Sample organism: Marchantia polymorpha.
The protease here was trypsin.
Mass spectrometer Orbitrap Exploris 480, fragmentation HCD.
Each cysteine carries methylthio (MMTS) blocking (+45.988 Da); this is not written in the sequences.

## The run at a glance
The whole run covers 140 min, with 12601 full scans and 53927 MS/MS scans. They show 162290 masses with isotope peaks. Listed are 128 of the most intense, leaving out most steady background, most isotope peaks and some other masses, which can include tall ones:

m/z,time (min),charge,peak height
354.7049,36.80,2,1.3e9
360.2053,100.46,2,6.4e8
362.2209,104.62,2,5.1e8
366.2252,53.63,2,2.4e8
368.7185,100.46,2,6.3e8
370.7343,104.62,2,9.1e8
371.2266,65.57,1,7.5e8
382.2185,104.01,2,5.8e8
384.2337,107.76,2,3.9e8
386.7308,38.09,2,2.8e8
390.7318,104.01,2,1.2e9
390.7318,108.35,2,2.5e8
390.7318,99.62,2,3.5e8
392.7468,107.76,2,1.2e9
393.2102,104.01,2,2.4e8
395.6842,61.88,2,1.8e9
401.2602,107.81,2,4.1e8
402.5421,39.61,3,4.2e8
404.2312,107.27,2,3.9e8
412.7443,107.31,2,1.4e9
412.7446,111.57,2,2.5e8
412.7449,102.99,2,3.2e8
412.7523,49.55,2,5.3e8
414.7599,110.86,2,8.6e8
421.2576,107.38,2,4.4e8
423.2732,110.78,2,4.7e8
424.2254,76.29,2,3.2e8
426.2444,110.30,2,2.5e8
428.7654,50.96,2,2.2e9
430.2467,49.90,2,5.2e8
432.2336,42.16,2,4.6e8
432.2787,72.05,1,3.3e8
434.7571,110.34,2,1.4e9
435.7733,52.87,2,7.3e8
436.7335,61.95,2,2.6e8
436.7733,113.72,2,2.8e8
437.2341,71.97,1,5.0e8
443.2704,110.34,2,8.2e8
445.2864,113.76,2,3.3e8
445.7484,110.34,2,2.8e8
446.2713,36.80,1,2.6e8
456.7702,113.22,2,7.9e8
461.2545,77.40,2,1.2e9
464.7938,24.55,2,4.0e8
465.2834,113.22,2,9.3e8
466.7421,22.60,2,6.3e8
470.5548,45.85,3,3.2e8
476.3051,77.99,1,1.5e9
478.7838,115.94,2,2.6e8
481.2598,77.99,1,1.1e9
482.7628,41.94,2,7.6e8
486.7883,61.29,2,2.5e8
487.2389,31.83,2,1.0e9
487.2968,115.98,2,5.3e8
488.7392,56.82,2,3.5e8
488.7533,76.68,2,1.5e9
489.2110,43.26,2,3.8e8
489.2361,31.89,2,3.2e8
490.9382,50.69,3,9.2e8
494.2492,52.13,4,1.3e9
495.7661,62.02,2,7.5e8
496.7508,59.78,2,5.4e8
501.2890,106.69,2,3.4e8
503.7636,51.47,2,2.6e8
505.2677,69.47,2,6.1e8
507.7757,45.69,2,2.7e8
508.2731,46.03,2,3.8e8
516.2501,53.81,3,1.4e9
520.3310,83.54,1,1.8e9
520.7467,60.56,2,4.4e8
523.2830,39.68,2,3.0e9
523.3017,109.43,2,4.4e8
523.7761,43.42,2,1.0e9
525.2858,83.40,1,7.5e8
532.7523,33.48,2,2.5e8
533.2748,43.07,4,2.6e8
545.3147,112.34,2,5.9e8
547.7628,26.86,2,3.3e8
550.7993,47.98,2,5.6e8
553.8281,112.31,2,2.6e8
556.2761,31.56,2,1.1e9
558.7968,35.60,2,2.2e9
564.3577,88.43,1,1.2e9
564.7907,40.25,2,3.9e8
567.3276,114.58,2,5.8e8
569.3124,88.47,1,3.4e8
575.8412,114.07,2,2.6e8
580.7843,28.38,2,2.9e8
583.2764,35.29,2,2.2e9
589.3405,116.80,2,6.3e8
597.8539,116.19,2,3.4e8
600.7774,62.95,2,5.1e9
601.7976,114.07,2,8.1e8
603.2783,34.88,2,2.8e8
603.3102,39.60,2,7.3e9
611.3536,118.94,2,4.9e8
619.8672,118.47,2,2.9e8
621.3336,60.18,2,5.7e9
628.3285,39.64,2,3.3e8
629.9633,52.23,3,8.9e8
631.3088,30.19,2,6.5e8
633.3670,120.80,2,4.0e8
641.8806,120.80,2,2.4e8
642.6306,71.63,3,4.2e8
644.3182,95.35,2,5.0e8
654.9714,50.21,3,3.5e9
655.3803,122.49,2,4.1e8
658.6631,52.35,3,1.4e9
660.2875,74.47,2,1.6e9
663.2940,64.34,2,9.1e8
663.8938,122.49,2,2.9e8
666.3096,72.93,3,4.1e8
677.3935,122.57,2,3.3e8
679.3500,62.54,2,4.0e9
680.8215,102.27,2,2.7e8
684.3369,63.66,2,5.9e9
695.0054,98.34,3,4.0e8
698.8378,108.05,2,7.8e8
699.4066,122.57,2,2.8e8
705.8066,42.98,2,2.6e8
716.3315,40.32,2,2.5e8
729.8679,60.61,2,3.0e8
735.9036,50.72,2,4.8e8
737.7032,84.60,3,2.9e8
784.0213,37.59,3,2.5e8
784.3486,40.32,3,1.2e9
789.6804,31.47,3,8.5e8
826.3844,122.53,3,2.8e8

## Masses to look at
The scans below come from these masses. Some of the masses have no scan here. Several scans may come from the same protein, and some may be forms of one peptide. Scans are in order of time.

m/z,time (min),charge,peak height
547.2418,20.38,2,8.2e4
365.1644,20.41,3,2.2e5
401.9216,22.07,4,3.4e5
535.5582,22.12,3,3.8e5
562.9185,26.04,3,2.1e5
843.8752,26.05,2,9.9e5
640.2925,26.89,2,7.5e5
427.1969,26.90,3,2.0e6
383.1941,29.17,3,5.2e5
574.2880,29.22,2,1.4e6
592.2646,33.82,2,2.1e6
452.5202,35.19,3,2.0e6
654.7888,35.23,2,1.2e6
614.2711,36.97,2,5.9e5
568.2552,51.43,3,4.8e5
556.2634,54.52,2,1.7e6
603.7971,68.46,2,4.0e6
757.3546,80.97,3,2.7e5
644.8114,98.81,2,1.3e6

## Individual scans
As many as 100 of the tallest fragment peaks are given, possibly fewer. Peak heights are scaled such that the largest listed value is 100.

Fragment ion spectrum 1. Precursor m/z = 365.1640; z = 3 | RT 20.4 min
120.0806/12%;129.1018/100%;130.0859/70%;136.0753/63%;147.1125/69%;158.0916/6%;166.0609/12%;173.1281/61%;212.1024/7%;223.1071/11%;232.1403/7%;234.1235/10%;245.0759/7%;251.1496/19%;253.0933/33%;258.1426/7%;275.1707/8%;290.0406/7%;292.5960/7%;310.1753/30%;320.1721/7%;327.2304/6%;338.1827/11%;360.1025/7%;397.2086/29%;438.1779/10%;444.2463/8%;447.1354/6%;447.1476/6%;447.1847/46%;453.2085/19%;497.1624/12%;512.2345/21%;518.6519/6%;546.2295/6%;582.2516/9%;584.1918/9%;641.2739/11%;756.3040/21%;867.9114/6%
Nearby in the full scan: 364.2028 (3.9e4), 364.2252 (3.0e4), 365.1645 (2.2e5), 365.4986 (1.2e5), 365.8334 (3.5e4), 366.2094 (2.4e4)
Assignments: 129.1018: y1-H2O, 130.0859: y1-NH3, 136.0753: Y immonium, 147.1125: y1, 173.1281: a2, 245.0759: int DE, 251.1496: int IH, 253.0933: int HD, 310.1753: y2, 320.1721: b3-H2O, 338.1827: b3, 360.1025: int DED, 397.2086: y3, 438.1779: y7-H2O++, 447.1354: int DEDS, 447.1847: y7++, 453.2085: b4, 497.1624: int HDED, 512.2345: y4, 582.2516: b5, 641.2739: y5, 756.3040: y6
Peptide call: SIHDEDSYK
Certainty: 0.99

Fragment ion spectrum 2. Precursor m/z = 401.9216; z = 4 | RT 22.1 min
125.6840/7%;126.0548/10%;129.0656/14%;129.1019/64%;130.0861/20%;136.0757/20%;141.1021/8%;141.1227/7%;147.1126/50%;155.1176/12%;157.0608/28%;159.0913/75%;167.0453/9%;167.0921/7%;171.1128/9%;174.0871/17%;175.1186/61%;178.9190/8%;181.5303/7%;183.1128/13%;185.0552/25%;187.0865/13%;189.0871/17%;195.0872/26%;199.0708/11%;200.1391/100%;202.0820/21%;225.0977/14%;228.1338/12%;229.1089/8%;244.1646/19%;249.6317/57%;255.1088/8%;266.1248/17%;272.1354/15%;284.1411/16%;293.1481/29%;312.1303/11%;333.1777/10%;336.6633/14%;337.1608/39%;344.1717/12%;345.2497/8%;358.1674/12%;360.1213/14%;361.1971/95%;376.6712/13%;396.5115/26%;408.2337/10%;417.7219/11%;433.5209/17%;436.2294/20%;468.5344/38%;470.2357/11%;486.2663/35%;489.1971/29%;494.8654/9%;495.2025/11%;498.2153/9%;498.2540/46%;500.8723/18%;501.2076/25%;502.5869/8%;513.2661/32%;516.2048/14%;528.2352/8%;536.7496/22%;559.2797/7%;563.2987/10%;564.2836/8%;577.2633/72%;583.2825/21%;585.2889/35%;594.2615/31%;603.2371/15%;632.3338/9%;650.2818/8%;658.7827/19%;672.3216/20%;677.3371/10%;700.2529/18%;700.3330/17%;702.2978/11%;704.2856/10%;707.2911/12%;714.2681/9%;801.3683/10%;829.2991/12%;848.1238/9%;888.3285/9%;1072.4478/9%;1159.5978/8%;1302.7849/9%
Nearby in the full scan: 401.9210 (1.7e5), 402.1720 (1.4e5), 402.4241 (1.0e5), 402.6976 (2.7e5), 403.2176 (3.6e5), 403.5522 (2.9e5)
Assignments: 159.0913: W immonium, 174.0871: a2, 175.1186: y1, 185.0552: b2-NH3, 202.0820: b2, 249.6317: y3++, 284.1411: y4-H2O++, 293.1481: y4++, 312.1303: int SSH, 336.6633: y5++, 344.1717: y2-NH3, 358.1674: y8+++, 361.1971: y2, 396.5115: y9+++, 468.5344: y11+++, 498.2540: y3, 516.2048: int EDRD, 528.2352: y8-NH3++, 536.7496: y8++, 585.2889: y4, 594.2615: y9++, 658.7827: y10++, 672.3216: y5, 702.2978: y11++, 801.3683: y6
Peptide call: SNSEDRDESSHWR
Certainty: 0.99

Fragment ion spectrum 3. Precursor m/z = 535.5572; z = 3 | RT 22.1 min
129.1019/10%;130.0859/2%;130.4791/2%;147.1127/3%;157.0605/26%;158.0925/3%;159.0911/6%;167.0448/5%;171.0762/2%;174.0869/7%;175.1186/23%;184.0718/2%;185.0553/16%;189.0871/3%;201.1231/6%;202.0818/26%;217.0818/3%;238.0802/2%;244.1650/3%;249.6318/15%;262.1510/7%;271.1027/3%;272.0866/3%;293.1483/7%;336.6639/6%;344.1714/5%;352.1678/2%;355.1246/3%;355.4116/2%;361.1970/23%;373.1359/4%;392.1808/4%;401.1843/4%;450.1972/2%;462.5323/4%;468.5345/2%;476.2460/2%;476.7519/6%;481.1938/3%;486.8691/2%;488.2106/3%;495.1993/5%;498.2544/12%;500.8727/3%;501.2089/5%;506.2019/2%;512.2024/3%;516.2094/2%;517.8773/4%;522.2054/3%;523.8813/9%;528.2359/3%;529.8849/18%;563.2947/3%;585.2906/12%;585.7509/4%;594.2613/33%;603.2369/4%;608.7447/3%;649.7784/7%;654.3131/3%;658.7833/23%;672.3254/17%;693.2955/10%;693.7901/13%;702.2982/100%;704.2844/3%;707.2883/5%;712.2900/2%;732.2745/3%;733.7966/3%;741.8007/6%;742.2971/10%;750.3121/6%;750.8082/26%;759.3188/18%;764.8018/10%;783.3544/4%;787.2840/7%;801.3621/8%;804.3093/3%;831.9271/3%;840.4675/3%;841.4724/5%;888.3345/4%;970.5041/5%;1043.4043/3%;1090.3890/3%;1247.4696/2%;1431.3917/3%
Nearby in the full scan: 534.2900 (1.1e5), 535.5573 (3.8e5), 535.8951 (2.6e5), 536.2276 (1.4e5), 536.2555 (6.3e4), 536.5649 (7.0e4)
The same neutral mass as scan 2, at another charge and at about the same time. Recurring here: that scan's y4++, y5, y5++, y6, y9++, y10++, y11++ and y11+++.
Assignments: 158.0925: y1-NH3, 159.0911: W immonium, 174.0869: a2, 175.1186: y1, 184.0718: b2-H2O, 185.0553: b2-NH3, 189.0871: int SE-CO, 202.0818: b2, 217.0818: int SE, 249.6318: y3++, 271.1027: b3-H2O, 272.0866: b3-NH3, 293.1483: y4++, 336.6639: y5++, 344.1714: y2-NH3, 361.1970: y2, 392.1808: y6-H2O++, 401.1843: y6++, 468.5345: y11+++, 488.2106: int SEDR, 498.2544: y3, 528.2359: y8-NH3++, 529.8849: p-NH3+++, 585.2906: y4, 585.7509: y9-NH3++, 594.2613: y9++, 649.7784: y10-H2O++, 654.3131: y5-H2O, 658.7833: y10++, 672.3254: y5, 693.2955: y11-H2O++, 693.7901: y11-NH3++, 702.2982: y11++, 750.3121: y12-H2O++, 750.8082: y12-NH3++, 759.3188: y12++, 783.3544: y6-H2O, 787.2840: b7-NH3, 801.3621: y6, 804.3093: b7, 1090.3890: b10-NH3
Peptide call: SNSEDRDESSHWR
Certainty: 0.90

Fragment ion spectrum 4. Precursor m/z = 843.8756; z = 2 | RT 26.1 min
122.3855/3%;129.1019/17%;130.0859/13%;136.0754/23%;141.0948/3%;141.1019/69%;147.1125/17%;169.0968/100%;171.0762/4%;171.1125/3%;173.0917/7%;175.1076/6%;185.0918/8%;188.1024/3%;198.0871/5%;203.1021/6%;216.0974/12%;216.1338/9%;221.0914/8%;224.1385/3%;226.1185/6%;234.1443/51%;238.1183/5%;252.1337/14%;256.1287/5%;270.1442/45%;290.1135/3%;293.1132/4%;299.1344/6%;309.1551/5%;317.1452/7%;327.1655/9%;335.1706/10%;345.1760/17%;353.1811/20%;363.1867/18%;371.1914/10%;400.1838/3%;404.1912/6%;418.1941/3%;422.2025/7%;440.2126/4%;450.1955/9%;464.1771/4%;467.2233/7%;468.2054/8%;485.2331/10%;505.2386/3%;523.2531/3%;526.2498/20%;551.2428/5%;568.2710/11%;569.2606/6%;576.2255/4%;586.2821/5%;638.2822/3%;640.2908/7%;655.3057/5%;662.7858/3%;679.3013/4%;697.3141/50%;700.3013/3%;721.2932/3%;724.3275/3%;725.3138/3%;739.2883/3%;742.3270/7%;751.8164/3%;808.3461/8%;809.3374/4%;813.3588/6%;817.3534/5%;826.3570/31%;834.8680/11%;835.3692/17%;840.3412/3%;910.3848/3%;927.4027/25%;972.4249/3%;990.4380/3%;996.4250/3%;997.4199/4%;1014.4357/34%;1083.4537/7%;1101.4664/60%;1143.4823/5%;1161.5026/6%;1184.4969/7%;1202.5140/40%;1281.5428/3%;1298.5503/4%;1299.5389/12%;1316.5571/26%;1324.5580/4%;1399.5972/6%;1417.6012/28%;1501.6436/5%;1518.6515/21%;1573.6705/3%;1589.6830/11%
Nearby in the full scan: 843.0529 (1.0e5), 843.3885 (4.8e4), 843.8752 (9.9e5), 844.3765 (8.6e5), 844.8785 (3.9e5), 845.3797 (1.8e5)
Assignments: 129.1019: y1-H2O, 130.0859: y1-NH3, 136.0754: Y immonium, 141.1019: a2, 147.1125: y1, 169.0968: b2, 173.0917: int AT, 175.1076: int TT-CO, 185.0918: int TT-H2O, 188.1024: int TN-CO, 198.0871: int TN-H2O, 203.1021: int TT, 216.0974: int TN, 216.1338: y2-H2O, 234.1443: y2, 252.1337: b3-H2O, 270.1442: b3, 293.1132: int YE, 299.1344: int TTN-H2O, 317.1452: int TTN, 345.1760: y3-H2O, 353.1811: b4-H2O, 363.1867: y3, 371.1914: b4, 418.1941: int TTNT, 464.1771: int EGNY, 467.2233: b5-H2O, 468.2054: b5-NH3, 485.2331: b5, 526.2498: y4, 551.2428: y10++, 568.2710: b6-H2O, 569.2606: b6-NH3, 586.2821: b6, 640.2908: y5, 655.3057: b7-H2O, 679.3013: y6-H2O, 697.3141: y6, 700.3013: y13-H2O++, 808.3461: y7-H2O, 826.3570: y7, 834.8680: p-H2O++, 835.3692: p-NH3++, 910.3848: y8-NH3, 927.4027: y8, 972.4249: b10-H2O, 990.4380: b10, 996.4250: y9-H2O, 997.4199: y9-H2O isotope, 1014.4357: y9, 1083.4537: y10-H2O, 1101.4664: y10, 1143.4823: b12-H2O, 1161.5026: b12, 1184.4969: y11-H2O, 1202.5140: y11, 1298.5503: y12-H2O, 1299.5389: y12-NH3, 1316.5571: y12, 1324.5580: b13, 1399.5972: y13-H2O, 1417.6012: y13, 1518.6515: y14, 1589.6830: y15
Peptide call: PATTNTSSTEGNYESK
Certainty: 0.99

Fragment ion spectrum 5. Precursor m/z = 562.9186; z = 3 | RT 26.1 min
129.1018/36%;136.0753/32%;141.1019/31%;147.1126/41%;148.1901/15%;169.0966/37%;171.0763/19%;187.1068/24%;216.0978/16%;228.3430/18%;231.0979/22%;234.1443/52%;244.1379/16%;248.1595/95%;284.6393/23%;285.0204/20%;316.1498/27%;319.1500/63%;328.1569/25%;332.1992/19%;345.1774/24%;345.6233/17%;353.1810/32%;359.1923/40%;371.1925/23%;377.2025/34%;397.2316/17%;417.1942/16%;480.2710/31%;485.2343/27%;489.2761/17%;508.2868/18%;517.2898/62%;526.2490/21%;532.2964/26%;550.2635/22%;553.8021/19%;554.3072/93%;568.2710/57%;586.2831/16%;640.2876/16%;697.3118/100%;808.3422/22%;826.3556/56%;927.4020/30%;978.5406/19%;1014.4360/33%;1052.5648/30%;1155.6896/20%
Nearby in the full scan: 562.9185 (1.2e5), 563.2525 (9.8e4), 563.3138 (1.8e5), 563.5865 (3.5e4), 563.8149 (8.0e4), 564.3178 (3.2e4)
The same neutral mass as scan 4, in a different charge state and at about the same time. The peaks in common include that scan's y1, y2, y4, y5, y6, y7, y8 and y9.
Assignments: 129.1018: y1-H2O, 136.0753: Y immonium, 141.1019: a2, 147.1126: y1, 169.0966: b2, 216.0978: int TN, 231.0979: int TE, 234.1443: y2, 345.1774: y3-H2O, 353.1810: b4-H2O, 371.1925: b4, 485.2343: b5, 526.2490: y4, 568.2710: b6-H2O, 586.2831: b6, 640.2876: y5, 697.3118: y6, 808.3422: y7-H2O, 826.3556: y7, 927.4020: y8, 1014.4360: y9
Peptide call: PATTNTSSTEGNYESK
Certainty: 0.99

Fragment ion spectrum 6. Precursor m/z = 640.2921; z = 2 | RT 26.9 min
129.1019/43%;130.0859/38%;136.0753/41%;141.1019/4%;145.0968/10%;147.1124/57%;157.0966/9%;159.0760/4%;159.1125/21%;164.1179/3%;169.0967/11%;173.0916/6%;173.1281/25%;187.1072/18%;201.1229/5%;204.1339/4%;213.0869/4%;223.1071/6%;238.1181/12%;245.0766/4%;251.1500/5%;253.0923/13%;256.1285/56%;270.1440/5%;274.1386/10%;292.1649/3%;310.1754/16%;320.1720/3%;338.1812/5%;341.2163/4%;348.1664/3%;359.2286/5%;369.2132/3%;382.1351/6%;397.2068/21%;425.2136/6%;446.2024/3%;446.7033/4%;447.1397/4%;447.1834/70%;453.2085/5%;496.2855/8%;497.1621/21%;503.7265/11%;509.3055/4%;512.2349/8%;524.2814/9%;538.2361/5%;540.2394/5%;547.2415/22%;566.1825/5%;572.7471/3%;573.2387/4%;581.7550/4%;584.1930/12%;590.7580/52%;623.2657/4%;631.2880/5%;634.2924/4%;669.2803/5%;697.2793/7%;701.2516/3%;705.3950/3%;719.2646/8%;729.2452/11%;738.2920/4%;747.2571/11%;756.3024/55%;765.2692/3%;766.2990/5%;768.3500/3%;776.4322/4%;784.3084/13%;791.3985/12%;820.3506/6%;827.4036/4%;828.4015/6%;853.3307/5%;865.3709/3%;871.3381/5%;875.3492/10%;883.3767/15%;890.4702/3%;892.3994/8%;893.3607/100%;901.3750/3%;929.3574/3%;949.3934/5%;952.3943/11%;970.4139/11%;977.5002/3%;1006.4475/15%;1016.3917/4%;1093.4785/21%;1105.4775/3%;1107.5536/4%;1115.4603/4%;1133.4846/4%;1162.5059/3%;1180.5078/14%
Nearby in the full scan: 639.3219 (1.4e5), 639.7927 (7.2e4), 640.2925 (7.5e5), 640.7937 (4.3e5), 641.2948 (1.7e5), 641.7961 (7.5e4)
Against scan 1, this peptide measures about 186.10 Da heavier. The peaks in common include that scan's y1, y2, y3, y4, y6 and y7++. Moved by the same mass: scan 1's b3 to 524.2814 (b5 here), b5 to 768.3500 (b7 here).
Assignments: 129.1019: y1-H2O, 130.0859: y1-NH3, 136.0753: Y immonium, 147.1124: y1, 159.1125: a2, 169.0967: b2-H2O, 173.1281: int SI-CO, 187.1072: b2, 201.1229: int SI, 245.0766: int DE, 251.1500: int IH, 253.0923: int HD, 256.1285: b3-H2O, 274.1386: b3, 292.1649: y2-H2O, 310.1754: y2, 320.1720: int SIH-H2O, 338.1812: int SIH, 369.2132: b4-H2O, 382.1351: int HDE, 397.2068: y3, 425.2136: int SSIH, 447.1834: y7++, 453.2085: int SIHD, 496.2855: a5, 497.1621: int HDED, 503.7265: y8++, 512.2349: y4, 524.2814: b5, 538.2361: y9-H2O++, 547.2415: y9++, 581.7550: y10-H2O++, 590.7580: y10++, 623.2657: y5-H2O, 631.2880: p-H2O++, 738.2920: y6-H2O, 756.3024: y6, 768.3500: b7, 865.3709: b8-H2O, 875.3492: y7-H2O, 883.3767: b8, 893.3607: y7, 952.3943: b9-H2O, 970.4139: b9, 1006.4475: y8, 1093.4785: y9, 1115.4603: b10-H2O, 1162.5059: y10-H2O, 1180.5078: y10
Peptide call: VSSIHDEDSYK
Certainty: 0.99

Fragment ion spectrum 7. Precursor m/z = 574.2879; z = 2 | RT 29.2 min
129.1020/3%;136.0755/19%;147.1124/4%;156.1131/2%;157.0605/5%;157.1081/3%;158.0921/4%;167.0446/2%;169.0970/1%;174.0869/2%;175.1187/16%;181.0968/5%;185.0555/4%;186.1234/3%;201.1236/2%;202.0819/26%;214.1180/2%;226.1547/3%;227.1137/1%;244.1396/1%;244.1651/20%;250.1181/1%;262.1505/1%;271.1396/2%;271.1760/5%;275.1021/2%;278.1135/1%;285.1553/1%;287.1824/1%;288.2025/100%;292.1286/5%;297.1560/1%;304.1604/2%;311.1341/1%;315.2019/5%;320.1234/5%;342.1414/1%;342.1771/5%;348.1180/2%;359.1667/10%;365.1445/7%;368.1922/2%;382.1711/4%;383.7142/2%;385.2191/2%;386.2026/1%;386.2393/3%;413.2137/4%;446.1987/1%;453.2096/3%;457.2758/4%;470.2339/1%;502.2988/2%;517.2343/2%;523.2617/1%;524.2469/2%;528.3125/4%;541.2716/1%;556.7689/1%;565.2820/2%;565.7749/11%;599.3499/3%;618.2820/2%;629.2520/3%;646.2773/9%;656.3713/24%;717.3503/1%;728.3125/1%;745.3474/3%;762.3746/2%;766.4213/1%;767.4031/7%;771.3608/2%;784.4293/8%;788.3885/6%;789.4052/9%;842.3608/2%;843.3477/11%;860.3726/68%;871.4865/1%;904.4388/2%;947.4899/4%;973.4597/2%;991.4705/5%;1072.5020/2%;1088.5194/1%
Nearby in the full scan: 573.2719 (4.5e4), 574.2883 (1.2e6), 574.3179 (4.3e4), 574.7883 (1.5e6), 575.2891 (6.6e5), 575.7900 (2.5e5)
Assignments: 157.1081: y1-H2O, 158.0921: y1-NH3, 175.1187: y1, 227.1137: b2-NH3, 244.1396: b2, 250.1181: b5-H2O++, 271.1760: y2-NH3, 288.2025: y2, 342.1414: b3-NH3, 359.1667: b3, 385.2191: y3-H2O, 386.2026: y3-NH3, 446.1987: b4, 502.2988: y4, 517.2343: b5, 565.2820: p-H2O++, 565.7749: p-NH3++, 618.2820: a6, 629.2520: b6-NH3, 646.2773: b6, 717.3503: a7, 728.3125: b7-NH3, 745.3474: b7, 789.4052: y7, 842.3608: b8-H2O, 843.3477: b8-NH3, 860.3726: b8, 904.4388: y8, 973.4597: b9, 991.4705: y9
Peptide call: RSDSAEVDLR
Certainty: 0.99

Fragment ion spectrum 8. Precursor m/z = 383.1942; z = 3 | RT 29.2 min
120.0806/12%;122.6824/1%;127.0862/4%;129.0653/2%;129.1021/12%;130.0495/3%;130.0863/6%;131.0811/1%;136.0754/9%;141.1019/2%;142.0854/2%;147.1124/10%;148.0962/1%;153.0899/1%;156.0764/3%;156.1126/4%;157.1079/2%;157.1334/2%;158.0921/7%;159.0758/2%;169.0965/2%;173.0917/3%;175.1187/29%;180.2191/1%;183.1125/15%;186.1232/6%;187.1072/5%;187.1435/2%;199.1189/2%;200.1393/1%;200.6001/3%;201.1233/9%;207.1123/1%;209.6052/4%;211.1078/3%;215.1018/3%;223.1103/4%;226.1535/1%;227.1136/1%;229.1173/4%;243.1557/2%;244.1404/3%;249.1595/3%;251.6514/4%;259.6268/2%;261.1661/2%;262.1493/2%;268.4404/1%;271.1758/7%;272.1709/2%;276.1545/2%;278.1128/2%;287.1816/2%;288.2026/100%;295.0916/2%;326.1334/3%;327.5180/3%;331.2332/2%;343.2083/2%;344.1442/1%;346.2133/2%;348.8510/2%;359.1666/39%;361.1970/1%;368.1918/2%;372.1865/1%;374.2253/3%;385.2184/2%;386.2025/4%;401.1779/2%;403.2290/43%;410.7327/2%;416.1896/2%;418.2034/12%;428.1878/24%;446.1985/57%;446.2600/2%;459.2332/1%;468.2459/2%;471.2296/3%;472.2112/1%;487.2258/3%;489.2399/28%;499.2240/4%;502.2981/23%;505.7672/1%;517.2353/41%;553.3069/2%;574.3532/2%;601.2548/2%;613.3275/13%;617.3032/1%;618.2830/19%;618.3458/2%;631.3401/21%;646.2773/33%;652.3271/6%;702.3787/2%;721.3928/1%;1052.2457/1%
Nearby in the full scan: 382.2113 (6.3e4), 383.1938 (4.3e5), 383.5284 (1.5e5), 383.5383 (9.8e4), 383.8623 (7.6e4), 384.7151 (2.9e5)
The same neutral mass as scan 7, in a different charge state and at about the same time. Shared peaks include scan 7's b2, b3, b4, b5, b6, y1, y2 and y4.
Assignments: 131.0811: int SA-CO, 157.1079: y1-H2O, 158.0921: y1-NH3, 159.0758: int SA, 175.1187: y1, 187.1072: int VD-CO, 201.1233: int EV-CO, 211.1078: int EV-H2O, 215.1018: int VD, 227.1136: b2-NH3, 229.1173: int EV, 244.1404: b2, 251.6514: y4++, 271.1758: y2-NH3, 288.2026: y2, 326.1334: int EVD-H2O, 344.1442: int EVD, 359.1666: b3, 385.2184: y3-H2O, 386.2025: y3-NH3, 403.2290: y3, 418.2034: a4, 428.1878: b4-H2O, 446.1985: b4, 489.2399: a5, 499.2240: b5-H2O, 502.2981: y4, 517.2353: b5, 613.3275: y5-H2O, 618.2830: a6, 631.3401: y5, 646.2773: b6, 702.3787: y6
Peptide call: RSDSAEVDLR
Certainty: 0.99
Apparently also in the isolation window: NVDVM(+15.99)KDAIK (3+), giving 147.1124: y1, 331.2332: y3, 446.2600: y4, 574.3532: y5, 721.3928: y6

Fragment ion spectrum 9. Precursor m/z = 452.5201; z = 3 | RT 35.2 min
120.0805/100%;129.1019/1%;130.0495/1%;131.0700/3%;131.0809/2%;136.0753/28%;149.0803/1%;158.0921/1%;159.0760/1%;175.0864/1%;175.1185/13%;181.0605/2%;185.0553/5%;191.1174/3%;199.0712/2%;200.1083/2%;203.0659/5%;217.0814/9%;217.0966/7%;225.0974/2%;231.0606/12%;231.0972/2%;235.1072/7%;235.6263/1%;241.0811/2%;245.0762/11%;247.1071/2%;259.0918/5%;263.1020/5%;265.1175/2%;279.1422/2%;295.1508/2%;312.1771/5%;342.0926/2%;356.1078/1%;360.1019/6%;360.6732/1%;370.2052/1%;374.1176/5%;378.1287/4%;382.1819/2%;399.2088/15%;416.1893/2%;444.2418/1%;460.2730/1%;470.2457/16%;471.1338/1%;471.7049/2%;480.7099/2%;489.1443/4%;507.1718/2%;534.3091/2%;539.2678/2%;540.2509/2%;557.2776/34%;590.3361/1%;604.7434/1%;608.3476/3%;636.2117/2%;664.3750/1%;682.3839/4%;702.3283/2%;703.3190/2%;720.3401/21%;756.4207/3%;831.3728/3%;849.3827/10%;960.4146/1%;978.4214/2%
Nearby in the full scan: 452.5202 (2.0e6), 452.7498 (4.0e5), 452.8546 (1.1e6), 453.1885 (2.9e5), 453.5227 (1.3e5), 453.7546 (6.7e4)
Assignments: 120.0805: F immonium, 131.0809: int SA-CO, 136.0753: Y immonium, 158.0921: y1-NH3, 159.0760: int SA, 175.1185: y1, 200.1083: y3++, 203.0659: int DD-CO, 217.0814: int DE-CO, 225.0974: int SH, 231.0606: int DD, 231.0972: int EE-CO, 235.1072: a2, 235.6263: y4++, 241.0811: int EE-H2O, 245.0762: int DE, 259.0918: int EE, 263.1020: b2, 279.1422: y5++, 295.1508: y2-NH3, 312.1771: y2, 342.0926: int DDE-H2O, 356.1078: int DEE-H2O, 360.1019: int DDE, 360.6732: y6++, 374.1176: int DEE, 378.1287: b3, 382.1819: y3-NH3, 399.2088: y3, 416.1893: y7-H2O++, 470.2457: y4, 480.7099: y8-H2O++, 489.1443: int DDEE, 507.1718: b4, 539.2678: y5-H2O, 540.2509: y5-NH3, 557.2776: y5, 604.7434: y10++, 636.2117: b5, 702.3283: y6-H2O, 703.3190: y6-NH3, 720.3401: y6, 831.3728: y7-H2O, 849.3827: y7, 960.4146: y8-H2O, 978.4214: y8
Peptide call: FDDEEYSASHR
Certainty: 0.99

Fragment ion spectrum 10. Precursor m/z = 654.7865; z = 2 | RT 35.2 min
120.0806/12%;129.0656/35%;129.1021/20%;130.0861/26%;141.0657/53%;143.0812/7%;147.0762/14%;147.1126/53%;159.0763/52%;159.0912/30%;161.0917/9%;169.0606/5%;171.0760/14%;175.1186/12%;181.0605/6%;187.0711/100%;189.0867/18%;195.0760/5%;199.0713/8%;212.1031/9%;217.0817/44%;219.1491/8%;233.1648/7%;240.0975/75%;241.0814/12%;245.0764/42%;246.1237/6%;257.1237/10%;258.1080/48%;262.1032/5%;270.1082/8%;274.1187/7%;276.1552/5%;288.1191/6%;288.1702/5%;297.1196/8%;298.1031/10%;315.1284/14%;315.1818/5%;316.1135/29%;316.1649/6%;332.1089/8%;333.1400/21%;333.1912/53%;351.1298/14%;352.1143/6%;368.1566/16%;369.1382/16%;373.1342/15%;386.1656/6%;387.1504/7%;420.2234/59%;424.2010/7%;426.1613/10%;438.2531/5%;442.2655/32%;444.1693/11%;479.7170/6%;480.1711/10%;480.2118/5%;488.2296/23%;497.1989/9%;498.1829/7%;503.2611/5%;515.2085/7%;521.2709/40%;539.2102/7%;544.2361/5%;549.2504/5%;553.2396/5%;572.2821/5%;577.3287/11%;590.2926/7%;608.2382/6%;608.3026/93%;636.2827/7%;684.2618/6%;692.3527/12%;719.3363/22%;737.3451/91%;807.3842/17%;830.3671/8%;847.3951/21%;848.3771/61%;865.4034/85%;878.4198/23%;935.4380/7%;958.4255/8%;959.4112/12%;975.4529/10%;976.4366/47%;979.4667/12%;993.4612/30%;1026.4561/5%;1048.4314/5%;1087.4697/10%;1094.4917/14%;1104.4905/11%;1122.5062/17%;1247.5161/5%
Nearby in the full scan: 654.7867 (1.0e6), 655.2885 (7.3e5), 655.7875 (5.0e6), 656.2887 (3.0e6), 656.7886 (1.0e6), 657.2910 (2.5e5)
Assignments: 129.1021: y1-H2O, 130.0861: y1-NH3, 147.1126: y1, 159.0763: a2, 159.0912: W immonium, 161.0917: int ST-CO, 169.0606: b2-H2O, 171.0760: int ST-H2O, 187.0711: b2, 189.0867: int ST, 199.0713: int ES-H2O, 217.0817: int ES, 240.0975: int EQ-H2O, 245.0764: int DE, 246.1237: int SW-CO, 257.1237: int QQ, 258.1080: int EQ, 274.1187: int SW, 288.1191: a3, 298.1031: b3-H2O, 315.1818: y2-H2O, 316.1135: b3, 316.1649: y2-NH3, 333.1912: y2, 368.1566: int EQQ-H2O, 373.1342: int DEQ, 386.1656: int EQQ, 420.2234: y3, 424.2010: y7-H2O++, 426.1613: b4-H2O, 444.1693: b4, 488.2296: y8-H2O++, 503.2611: y4-H2O, 515.2085: int EQQE, 521.2709: y4, 553.2396: y9-NH3++, 590.2926: y5-H2O, 608.3026: y5, 719.3363: y6-H2O, 737.3451: y6, 847.3951: y7-H2O, 848.3771: y7-NH3, 865.4034: y7, 975.4529: y8-H2O, 976.4366: y8-NH3, 993.4612: y8, 1104.4905: y9-H2O, 1122.5062: y9
Peptide call: ADEQQESTSWK
Certainty: 0.99

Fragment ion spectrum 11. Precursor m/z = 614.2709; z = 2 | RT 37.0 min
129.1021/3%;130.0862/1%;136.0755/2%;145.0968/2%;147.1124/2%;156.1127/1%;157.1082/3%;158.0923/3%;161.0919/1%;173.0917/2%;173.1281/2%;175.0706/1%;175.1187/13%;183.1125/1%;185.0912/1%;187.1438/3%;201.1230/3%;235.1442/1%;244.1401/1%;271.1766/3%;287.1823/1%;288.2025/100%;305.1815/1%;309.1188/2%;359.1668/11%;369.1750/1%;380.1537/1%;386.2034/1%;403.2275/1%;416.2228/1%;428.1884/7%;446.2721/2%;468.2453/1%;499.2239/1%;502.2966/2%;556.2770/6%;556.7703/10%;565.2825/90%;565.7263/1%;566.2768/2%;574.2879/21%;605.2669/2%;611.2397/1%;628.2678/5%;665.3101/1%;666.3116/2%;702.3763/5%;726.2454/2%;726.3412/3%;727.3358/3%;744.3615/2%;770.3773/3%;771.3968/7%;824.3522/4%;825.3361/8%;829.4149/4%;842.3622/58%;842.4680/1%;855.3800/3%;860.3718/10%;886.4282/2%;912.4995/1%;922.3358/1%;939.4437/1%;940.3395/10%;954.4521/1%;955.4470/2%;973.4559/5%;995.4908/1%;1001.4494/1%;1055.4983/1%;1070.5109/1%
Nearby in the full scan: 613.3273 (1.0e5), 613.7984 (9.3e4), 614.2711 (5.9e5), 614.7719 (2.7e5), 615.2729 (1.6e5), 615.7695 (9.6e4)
Against scan 7, the neutral mass is about 79.97 Da heavier. Shared peaks include scan 7's b2, b3, y1, y2 and y4. Shifted by that mass: that scan's b6 to 726.2454, b8 to 940.3395.
Assignments: 157.1082: y1-H2O, 158.0923: y1-NH3, 175.1187: y1, 244.1401: b2, 271.1766: y2-NH3, 288.2025: y2, 359.1668: b3, 386.2034: y3-NH3, 403.2275: y3, 428.1884: b4-H3PO4, 499.2239: b5-H3PO4, 502.2966: y4, 565.2825: p-H3PO4++, 605.2669: p-H2O++, 628.2678: b6-H3PO4, 702.3763: y6, 726.2454: b6, 727.3358: b7-H3PO4, 771.3968: y7-H3PO4, 842.3622: b8-H3PO4, 886.4282: y8-H3PO4, 922.3358: b8-H2O, 940.3395: b8, 955.4470: b9-H3PO4, 973.4559: y9-H3PO4
Peptide call: RSDS(+79.97)AEVDLR
Certainty: 0.99

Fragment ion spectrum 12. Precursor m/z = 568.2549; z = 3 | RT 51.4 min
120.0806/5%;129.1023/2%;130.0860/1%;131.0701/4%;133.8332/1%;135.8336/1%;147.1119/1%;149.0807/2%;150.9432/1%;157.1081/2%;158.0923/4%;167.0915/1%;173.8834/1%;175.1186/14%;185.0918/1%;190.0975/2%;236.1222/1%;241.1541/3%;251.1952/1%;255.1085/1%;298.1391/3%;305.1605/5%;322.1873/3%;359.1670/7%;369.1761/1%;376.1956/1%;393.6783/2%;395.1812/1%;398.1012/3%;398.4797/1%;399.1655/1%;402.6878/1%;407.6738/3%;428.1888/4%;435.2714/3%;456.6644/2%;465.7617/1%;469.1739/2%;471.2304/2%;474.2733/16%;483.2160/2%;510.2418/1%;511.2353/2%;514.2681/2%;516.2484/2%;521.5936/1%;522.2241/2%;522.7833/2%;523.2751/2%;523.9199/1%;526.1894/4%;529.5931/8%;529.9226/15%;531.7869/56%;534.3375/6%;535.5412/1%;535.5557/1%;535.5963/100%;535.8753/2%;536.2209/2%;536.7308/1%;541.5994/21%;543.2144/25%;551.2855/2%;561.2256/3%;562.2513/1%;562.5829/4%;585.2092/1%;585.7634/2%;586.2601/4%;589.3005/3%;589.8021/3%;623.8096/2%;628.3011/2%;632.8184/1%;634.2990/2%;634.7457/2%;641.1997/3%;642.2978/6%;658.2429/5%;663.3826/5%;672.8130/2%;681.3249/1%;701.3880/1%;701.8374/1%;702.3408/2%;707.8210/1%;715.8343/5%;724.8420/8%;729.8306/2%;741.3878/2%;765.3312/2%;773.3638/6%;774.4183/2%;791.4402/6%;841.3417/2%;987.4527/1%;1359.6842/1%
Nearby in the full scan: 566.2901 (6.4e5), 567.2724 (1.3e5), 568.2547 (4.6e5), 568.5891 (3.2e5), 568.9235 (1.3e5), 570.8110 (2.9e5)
Assignments: 120.0806: F immonium, 157.1081: y1-H2O, 158.0923: y1-NH3, 175.1186: y1, 305.1605: y2-NH3, 322.1873: y2, 359.1670: b3, 407.6738: b7-H3PO4++, 428.1888: b4-H3PO4, 435.2714: y3, 456.6644: b7++, 465.7617: y7-NH3++, 474.2733: y7++, 522.7833: y8-H2O++, 523.2751: y8-NH3++, 531.7869: y8++, 534.3375: y4, 535.5963: p-H3PO4+++, 536.2209: b9-H3PO4++, 543.2144: b5-H3PO4, 562.2513: p-H2O+++, 562.5829: p-NH3+++, 585.2092: b9++, 585.7634: b10-H3PO4++, 589.3005: y9++, 589.8021: y9++ isotope, 623.8096: y10-H3PO4++, 634.7457: b10++, 642.2978: b11-H3PO4++, 658.2429: b6-H3PO4, 663.3826: y5, 681.3249: y11-H3PO4++, 715.8343: b12-H3PO4++, 724.8420: y12-H3PO4++, 774.4183: y6-NH3, 791.4402: y6
Peptide call: RSDS(+79.97)DDRQEVLFR
Certainty: 0.98

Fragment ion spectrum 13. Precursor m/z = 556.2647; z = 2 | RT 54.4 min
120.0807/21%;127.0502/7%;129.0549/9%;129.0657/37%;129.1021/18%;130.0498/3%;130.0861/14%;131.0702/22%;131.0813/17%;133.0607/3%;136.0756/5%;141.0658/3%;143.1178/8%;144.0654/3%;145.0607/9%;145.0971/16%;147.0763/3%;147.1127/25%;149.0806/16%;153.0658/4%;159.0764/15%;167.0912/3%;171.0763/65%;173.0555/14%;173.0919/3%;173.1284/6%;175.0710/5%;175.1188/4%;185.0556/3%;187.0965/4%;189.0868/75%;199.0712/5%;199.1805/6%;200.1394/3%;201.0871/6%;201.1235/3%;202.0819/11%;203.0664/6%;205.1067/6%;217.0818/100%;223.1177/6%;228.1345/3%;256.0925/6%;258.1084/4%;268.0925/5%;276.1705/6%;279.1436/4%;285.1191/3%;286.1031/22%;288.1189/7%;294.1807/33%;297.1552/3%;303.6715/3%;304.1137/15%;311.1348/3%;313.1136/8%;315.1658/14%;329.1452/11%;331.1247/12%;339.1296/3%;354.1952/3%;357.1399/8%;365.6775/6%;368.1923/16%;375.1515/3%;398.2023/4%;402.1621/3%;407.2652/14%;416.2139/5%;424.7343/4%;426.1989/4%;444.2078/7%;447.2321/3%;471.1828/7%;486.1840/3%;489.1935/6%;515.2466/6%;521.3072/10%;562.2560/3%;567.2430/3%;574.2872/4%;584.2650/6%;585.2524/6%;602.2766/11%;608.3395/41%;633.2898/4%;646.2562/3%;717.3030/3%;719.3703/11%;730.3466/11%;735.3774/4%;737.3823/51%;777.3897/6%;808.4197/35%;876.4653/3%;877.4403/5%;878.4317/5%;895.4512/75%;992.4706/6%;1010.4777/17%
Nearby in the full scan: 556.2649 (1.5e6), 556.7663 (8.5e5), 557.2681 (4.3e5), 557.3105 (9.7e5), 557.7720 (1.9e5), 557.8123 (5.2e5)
Assignments: 120.0807: F immonium, 129.1021: y1-H2O, 130.0861: y1-NH3, 131.0813: int SA-CO, 141.0658: int SA-H2O, 147.1127: y1, 159.0764: int SA, 173.0919: int AE-CO, 175.0710: int DS-CO, 185.0556: int DS-H2O, 189.0868: a2, 199.0712: b2-H2O, 200.1394: int NL-CO, 201.0871: int AE, 202.0819: int SN, 203.0664: int DS, 217.0818: b2, 228.1345: int NL, 276.1705: y2-H2O, 286.1031: b3-H2O, 288.1189: int SAE, 294.1807: y2, 297.1552: int SNL-H2O, 304.1137: b3, 313.1136: int ESN-H2O, 315.1658: int SNL, 331.1247: int ESN, 357.1399: b4-H2O, 375.1515: b4, 402.1621: int AESN, 407.2652: y3, 444.2078: int ESNL, 486.1840: b5-H2O, 521.3072: y4, 608.3395: y5, 719.3703: y6-H2O, 737.3823: y6, 808.4197: y7, 877.4403: y8-H2O, 878.4317: y8-NH3, 895.4512: y8, 992.4706: y9-H2O, 1010.4777: y9
Peptide call: TDSAESNLFK
Certainty: 0.99

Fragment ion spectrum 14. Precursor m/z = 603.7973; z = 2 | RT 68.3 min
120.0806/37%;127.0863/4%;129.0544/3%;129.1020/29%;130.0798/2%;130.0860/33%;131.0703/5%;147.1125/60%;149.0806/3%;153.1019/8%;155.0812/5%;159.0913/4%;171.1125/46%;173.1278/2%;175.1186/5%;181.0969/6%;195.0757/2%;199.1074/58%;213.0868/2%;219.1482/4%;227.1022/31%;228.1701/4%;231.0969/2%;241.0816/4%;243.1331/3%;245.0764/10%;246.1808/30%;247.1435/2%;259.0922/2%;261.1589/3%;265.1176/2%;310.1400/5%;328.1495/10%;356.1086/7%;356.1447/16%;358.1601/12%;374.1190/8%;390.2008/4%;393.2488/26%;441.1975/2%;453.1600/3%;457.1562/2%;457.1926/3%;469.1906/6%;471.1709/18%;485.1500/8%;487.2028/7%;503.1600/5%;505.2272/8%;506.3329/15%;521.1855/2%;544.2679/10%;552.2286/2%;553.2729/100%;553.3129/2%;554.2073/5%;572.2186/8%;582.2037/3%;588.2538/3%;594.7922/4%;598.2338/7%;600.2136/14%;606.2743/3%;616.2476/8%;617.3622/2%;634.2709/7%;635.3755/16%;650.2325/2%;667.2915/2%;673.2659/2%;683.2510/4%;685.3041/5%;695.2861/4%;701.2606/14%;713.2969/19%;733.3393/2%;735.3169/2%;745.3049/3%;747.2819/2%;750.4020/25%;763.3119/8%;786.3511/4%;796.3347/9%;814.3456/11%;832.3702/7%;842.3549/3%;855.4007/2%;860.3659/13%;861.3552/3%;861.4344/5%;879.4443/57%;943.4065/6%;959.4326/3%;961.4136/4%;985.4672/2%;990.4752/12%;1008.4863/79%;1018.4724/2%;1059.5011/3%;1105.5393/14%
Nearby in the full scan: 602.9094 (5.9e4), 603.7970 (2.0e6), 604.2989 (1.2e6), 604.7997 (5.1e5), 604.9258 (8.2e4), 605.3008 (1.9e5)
Assignments: 120.0806: F immonium, 129.1020: y1-H2O, 130.0860: y1-NH3, 147.1125: y1, 171.1125: a2, 181.0969: b2-H2O, 199.1074: b2, 219.1482: int FV-CO, 227.1022: int PE, 228.1701: y2-H2O, 231.0969: int EE-CO, 241.0816: int EE-H2O, 243.1331: int EL, 245.0764: int ED, 246.1808: y2, 247.1435: int FV, 259.0922: int EE, 261.1589: int LF, 310.1400: b3-H2O, 328.1495: b3, 356.1086: int EED-H2O, 356.1447: int PEE, 358.1601: int DEL, 374.1190: int EED, 390.2008: int ELF, 393.2488: y3, 457.1926: b4, 471.1709: int PEED, 487.2028: int EDEL, 503.1600: int EEDE, 505.2272: int DELF, 506.3329: y4, 544.2679: y9-H2O++, 553.2729: y9++, 554.2073: b5-H2O, 572.2186: b5, 594.7922: p-H2O++, 600.2136: int PEEDE, 617.3622: y5-H2O, 635.3755: y5, 673.2659: a6, 683.2510: b6-H2O, 701.2606: b6, 713.2969: int PEEDEL, 750.4020: y6, 786.3511: a7, 796.3347: b7-H2O, 814.3456: b7, 861.4344: y7-H2O, 879.4443: y7, 943.4065: b8-H2O, 961.4136: b8, 990.4752: y8-H2O, 1008.4863: y8, 1105.5393: y9
Peptide call: TPEEDELFVK
Certainty: 0.99

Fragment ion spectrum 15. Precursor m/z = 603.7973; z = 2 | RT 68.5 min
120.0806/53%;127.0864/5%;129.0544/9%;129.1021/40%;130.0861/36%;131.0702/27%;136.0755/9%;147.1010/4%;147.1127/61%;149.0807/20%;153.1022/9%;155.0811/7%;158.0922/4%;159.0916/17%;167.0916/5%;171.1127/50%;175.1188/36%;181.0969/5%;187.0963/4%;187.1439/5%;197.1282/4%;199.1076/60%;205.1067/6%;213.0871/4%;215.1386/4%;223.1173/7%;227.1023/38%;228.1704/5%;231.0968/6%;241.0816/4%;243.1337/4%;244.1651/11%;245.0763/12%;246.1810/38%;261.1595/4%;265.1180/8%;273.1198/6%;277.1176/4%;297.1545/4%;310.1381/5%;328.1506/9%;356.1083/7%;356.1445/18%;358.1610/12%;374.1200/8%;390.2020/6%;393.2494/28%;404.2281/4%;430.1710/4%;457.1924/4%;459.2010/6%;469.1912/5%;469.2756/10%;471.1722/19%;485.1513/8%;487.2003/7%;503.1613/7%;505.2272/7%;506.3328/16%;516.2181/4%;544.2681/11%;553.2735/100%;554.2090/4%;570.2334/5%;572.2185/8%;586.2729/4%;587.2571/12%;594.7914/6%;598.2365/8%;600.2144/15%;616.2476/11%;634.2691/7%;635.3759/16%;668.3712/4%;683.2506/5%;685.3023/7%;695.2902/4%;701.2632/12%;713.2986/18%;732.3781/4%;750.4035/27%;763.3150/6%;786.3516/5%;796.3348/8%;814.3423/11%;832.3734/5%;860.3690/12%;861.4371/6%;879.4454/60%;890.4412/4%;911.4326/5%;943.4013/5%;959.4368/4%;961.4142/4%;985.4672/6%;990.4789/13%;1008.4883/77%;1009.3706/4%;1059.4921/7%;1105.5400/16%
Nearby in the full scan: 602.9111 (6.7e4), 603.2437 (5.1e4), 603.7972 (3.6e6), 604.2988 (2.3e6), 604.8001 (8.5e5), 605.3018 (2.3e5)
The same precursor as scan 14 and at about the same time. Shared peaks include scan 14's y3, y4, y5, y6, y7, y8, y9 and y9++.
Assignments: 120.0806: F immonium, 129.1021: y1-H2O, 130.0861: y1-NH3, 147.1127: y1, 171.1127: a2, 181.0969: b2-H2O, 199.1076: b2, 215.1386: int EL-CO, 227.1023: int PE, 228.1704: y2-H2O, 243.1337: int EL, 245.0763: int ED, 246.1810: y2, 261.1595: int LF, 310.1381: b3-H2O, 328.1506: b3, 356.1083: int EED-H2O, 356.1445: int PEE, 358.1610: int DEL, 374.1200: int EED, 390.2020: int ELF, 393.2494: y3, 457.1924: b4, 471.1722: int PEED, 487.2003: int EDEL, 503.1613: int EEDE, 505.2272: int DELF, 506.3328: y4, 544.2681: y9-H2O++, 553.2735: y9++, 554.2090: b5-H2O, 572.2185: b5, 594.7914: p-H2O++, 600.2144: int PEEDE, 635.3759: y5, 683.2506: b6-H2O, 701.2632: b6, 713.2986: int PEEDEL, 750.4035: y6, 786.3516: a7, 796.3348: b7-H2O, 814.3423: b7, 861.4371: y7-H2O, 879.4454: y7, 943.4013: b8-H2O, 961.4142: b8, 990.4789: y8-H2O, 1008.4883: y8, 1105.5400: y9
Peptide call: TPEEDELFVK
Certainty: 0.99

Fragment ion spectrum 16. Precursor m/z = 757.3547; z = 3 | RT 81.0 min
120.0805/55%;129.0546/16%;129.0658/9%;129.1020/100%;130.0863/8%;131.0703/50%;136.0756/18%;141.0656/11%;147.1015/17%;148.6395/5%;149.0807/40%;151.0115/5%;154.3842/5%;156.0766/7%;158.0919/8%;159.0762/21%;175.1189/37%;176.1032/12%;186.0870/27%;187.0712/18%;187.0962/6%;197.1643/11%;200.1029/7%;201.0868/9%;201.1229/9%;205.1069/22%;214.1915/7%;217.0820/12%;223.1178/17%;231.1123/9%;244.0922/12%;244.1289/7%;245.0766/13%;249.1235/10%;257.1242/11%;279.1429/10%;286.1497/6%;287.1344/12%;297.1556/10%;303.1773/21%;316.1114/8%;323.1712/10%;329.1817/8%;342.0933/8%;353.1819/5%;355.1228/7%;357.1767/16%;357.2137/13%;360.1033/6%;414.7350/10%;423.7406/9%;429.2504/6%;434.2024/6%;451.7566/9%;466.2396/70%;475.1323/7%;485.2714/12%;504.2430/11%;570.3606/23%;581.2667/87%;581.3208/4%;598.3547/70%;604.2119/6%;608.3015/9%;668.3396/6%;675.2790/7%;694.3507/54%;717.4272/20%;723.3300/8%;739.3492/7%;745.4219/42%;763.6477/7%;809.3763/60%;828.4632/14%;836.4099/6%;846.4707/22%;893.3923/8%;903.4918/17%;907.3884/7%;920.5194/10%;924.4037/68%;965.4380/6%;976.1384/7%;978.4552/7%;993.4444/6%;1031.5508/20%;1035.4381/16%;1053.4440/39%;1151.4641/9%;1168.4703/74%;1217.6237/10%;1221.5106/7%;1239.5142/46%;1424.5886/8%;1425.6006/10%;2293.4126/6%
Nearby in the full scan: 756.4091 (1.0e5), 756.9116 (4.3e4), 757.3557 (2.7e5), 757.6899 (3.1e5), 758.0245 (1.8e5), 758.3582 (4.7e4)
Assignments: 120.0805: F immonium, 129.0658: int AG, 136.0756: Y immonium, 141.0656: int TG-H2O, 158.0919: y1-NH3, 159.0762: int TG, 175.1189: y1, 186.0870: int GQ, 187.0712: int DA, 200.1029: int QA, 214.1915: a2, 217.0820: int DE-CO, 231.1123: int FT-H2O, 244.0922: int DAG, 245.0766: int DE, 249.1235: int FT, 257.1242: int GQA, 286.1497: y2-NH3, 287.1344: int TGQ, 303.1773: y2, 316.1114: int ADE, 342.0933: int DED-H2O, 357.1767: int IDAG, 357.2137: b3, 360.1033: int DED, 414.7350: b8-H2O++, 423.7406: b8++, 434.2024: int FTGQ, 466.2396: y3, 475.1323: int DEDD, 485.2714: b5, 570.3606: a6, 581.2667: y4, 598.3547: b6, 675.2790: y11-H2O++, 694.3507: y5, 717.4272: a7, 745.4219: b7, 809.3763: y6, 828.4632: b8-H2O, 846.4707: b8, 893.3923: y15++, 903.4918: b9, 924.4037: y7, 1031.5508: b10, 1035.4381: y8-H2O, 1053.4440: y8, 1168.4703: y9, 1217.6237: b12, 1221.5106: y10-H2O, 1239.5142: y10, 1424.5886: y12, 1425.6006: y12 isotope
Peptide call: KIDAGIFTGQADEDDIDYQR
Certainty: 0.99

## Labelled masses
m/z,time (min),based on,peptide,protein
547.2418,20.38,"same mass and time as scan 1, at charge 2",SIHDEDSYK,IST1-like protein (A0A176WPP9)
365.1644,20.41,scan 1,SIHDEDSYK,IST1-like protein (A0A176WPP9)
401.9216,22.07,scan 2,SNSEDRDESSHWR,IST1-like protein (A0A176WPP9)
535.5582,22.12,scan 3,SNSEDRDESSHWR,IST1-like protein (A0A176WPP9)
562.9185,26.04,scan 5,PATTNTSSTEGNYESK,IST1-like protein (A0A176WPP9)
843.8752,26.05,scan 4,PATTNTSSTEGNYESK,IST1-like protein (A0A176WPP9)
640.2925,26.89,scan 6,VSSIHDEDSYK,IST1-like protein (A0A176WPP9)
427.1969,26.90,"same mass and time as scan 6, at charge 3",VSSIHDEDSYK,IST1-like protein (A0A176WPP9)
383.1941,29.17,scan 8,RSDSAEVDLR,IST1-like protein (A0A176WPP9)
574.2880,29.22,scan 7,RSDSAEVDLR,IST1-like protein (A0A176WPP9)
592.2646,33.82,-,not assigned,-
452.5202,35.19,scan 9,FDDEEYSASHR,IST1-like protein (A0A176WPP9)
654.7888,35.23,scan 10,ADEQQESTSWK,IST1-like protein (A0A176WPP9)
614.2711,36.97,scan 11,RSDS(+79.97)AEVDLR,IST1-like protein (A0A176WPP9)
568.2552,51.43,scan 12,RSDS(+79.97)DDRQEVLFR,IST1-like protein (A0A176WPP9)
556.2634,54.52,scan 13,TDSAESNLFK,IST1-like protein (A0A176WPP9)
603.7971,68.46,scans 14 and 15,TPEEDELFVK,IST1-like protein (A0A176WPP9)
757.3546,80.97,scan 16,KIDAGIFTGQADEDDIDYQR,IST1-like protein (A0A176WPP9)
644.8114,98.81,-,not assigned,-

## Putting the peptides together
- Scans 1, 2, 3, 4, 5, 6, 7, 8, 9, 10, 11, 12, 13, 14, 15 and 16: 11 peptides of IST1-like protein (AXG93_2528s1700, A0A176WPP9). These scans cover residues 371-386, 543-555, 580-592, 600-610, 651-670, 693-712, 730-740, 744-754 and 784-793 of its 980 residues.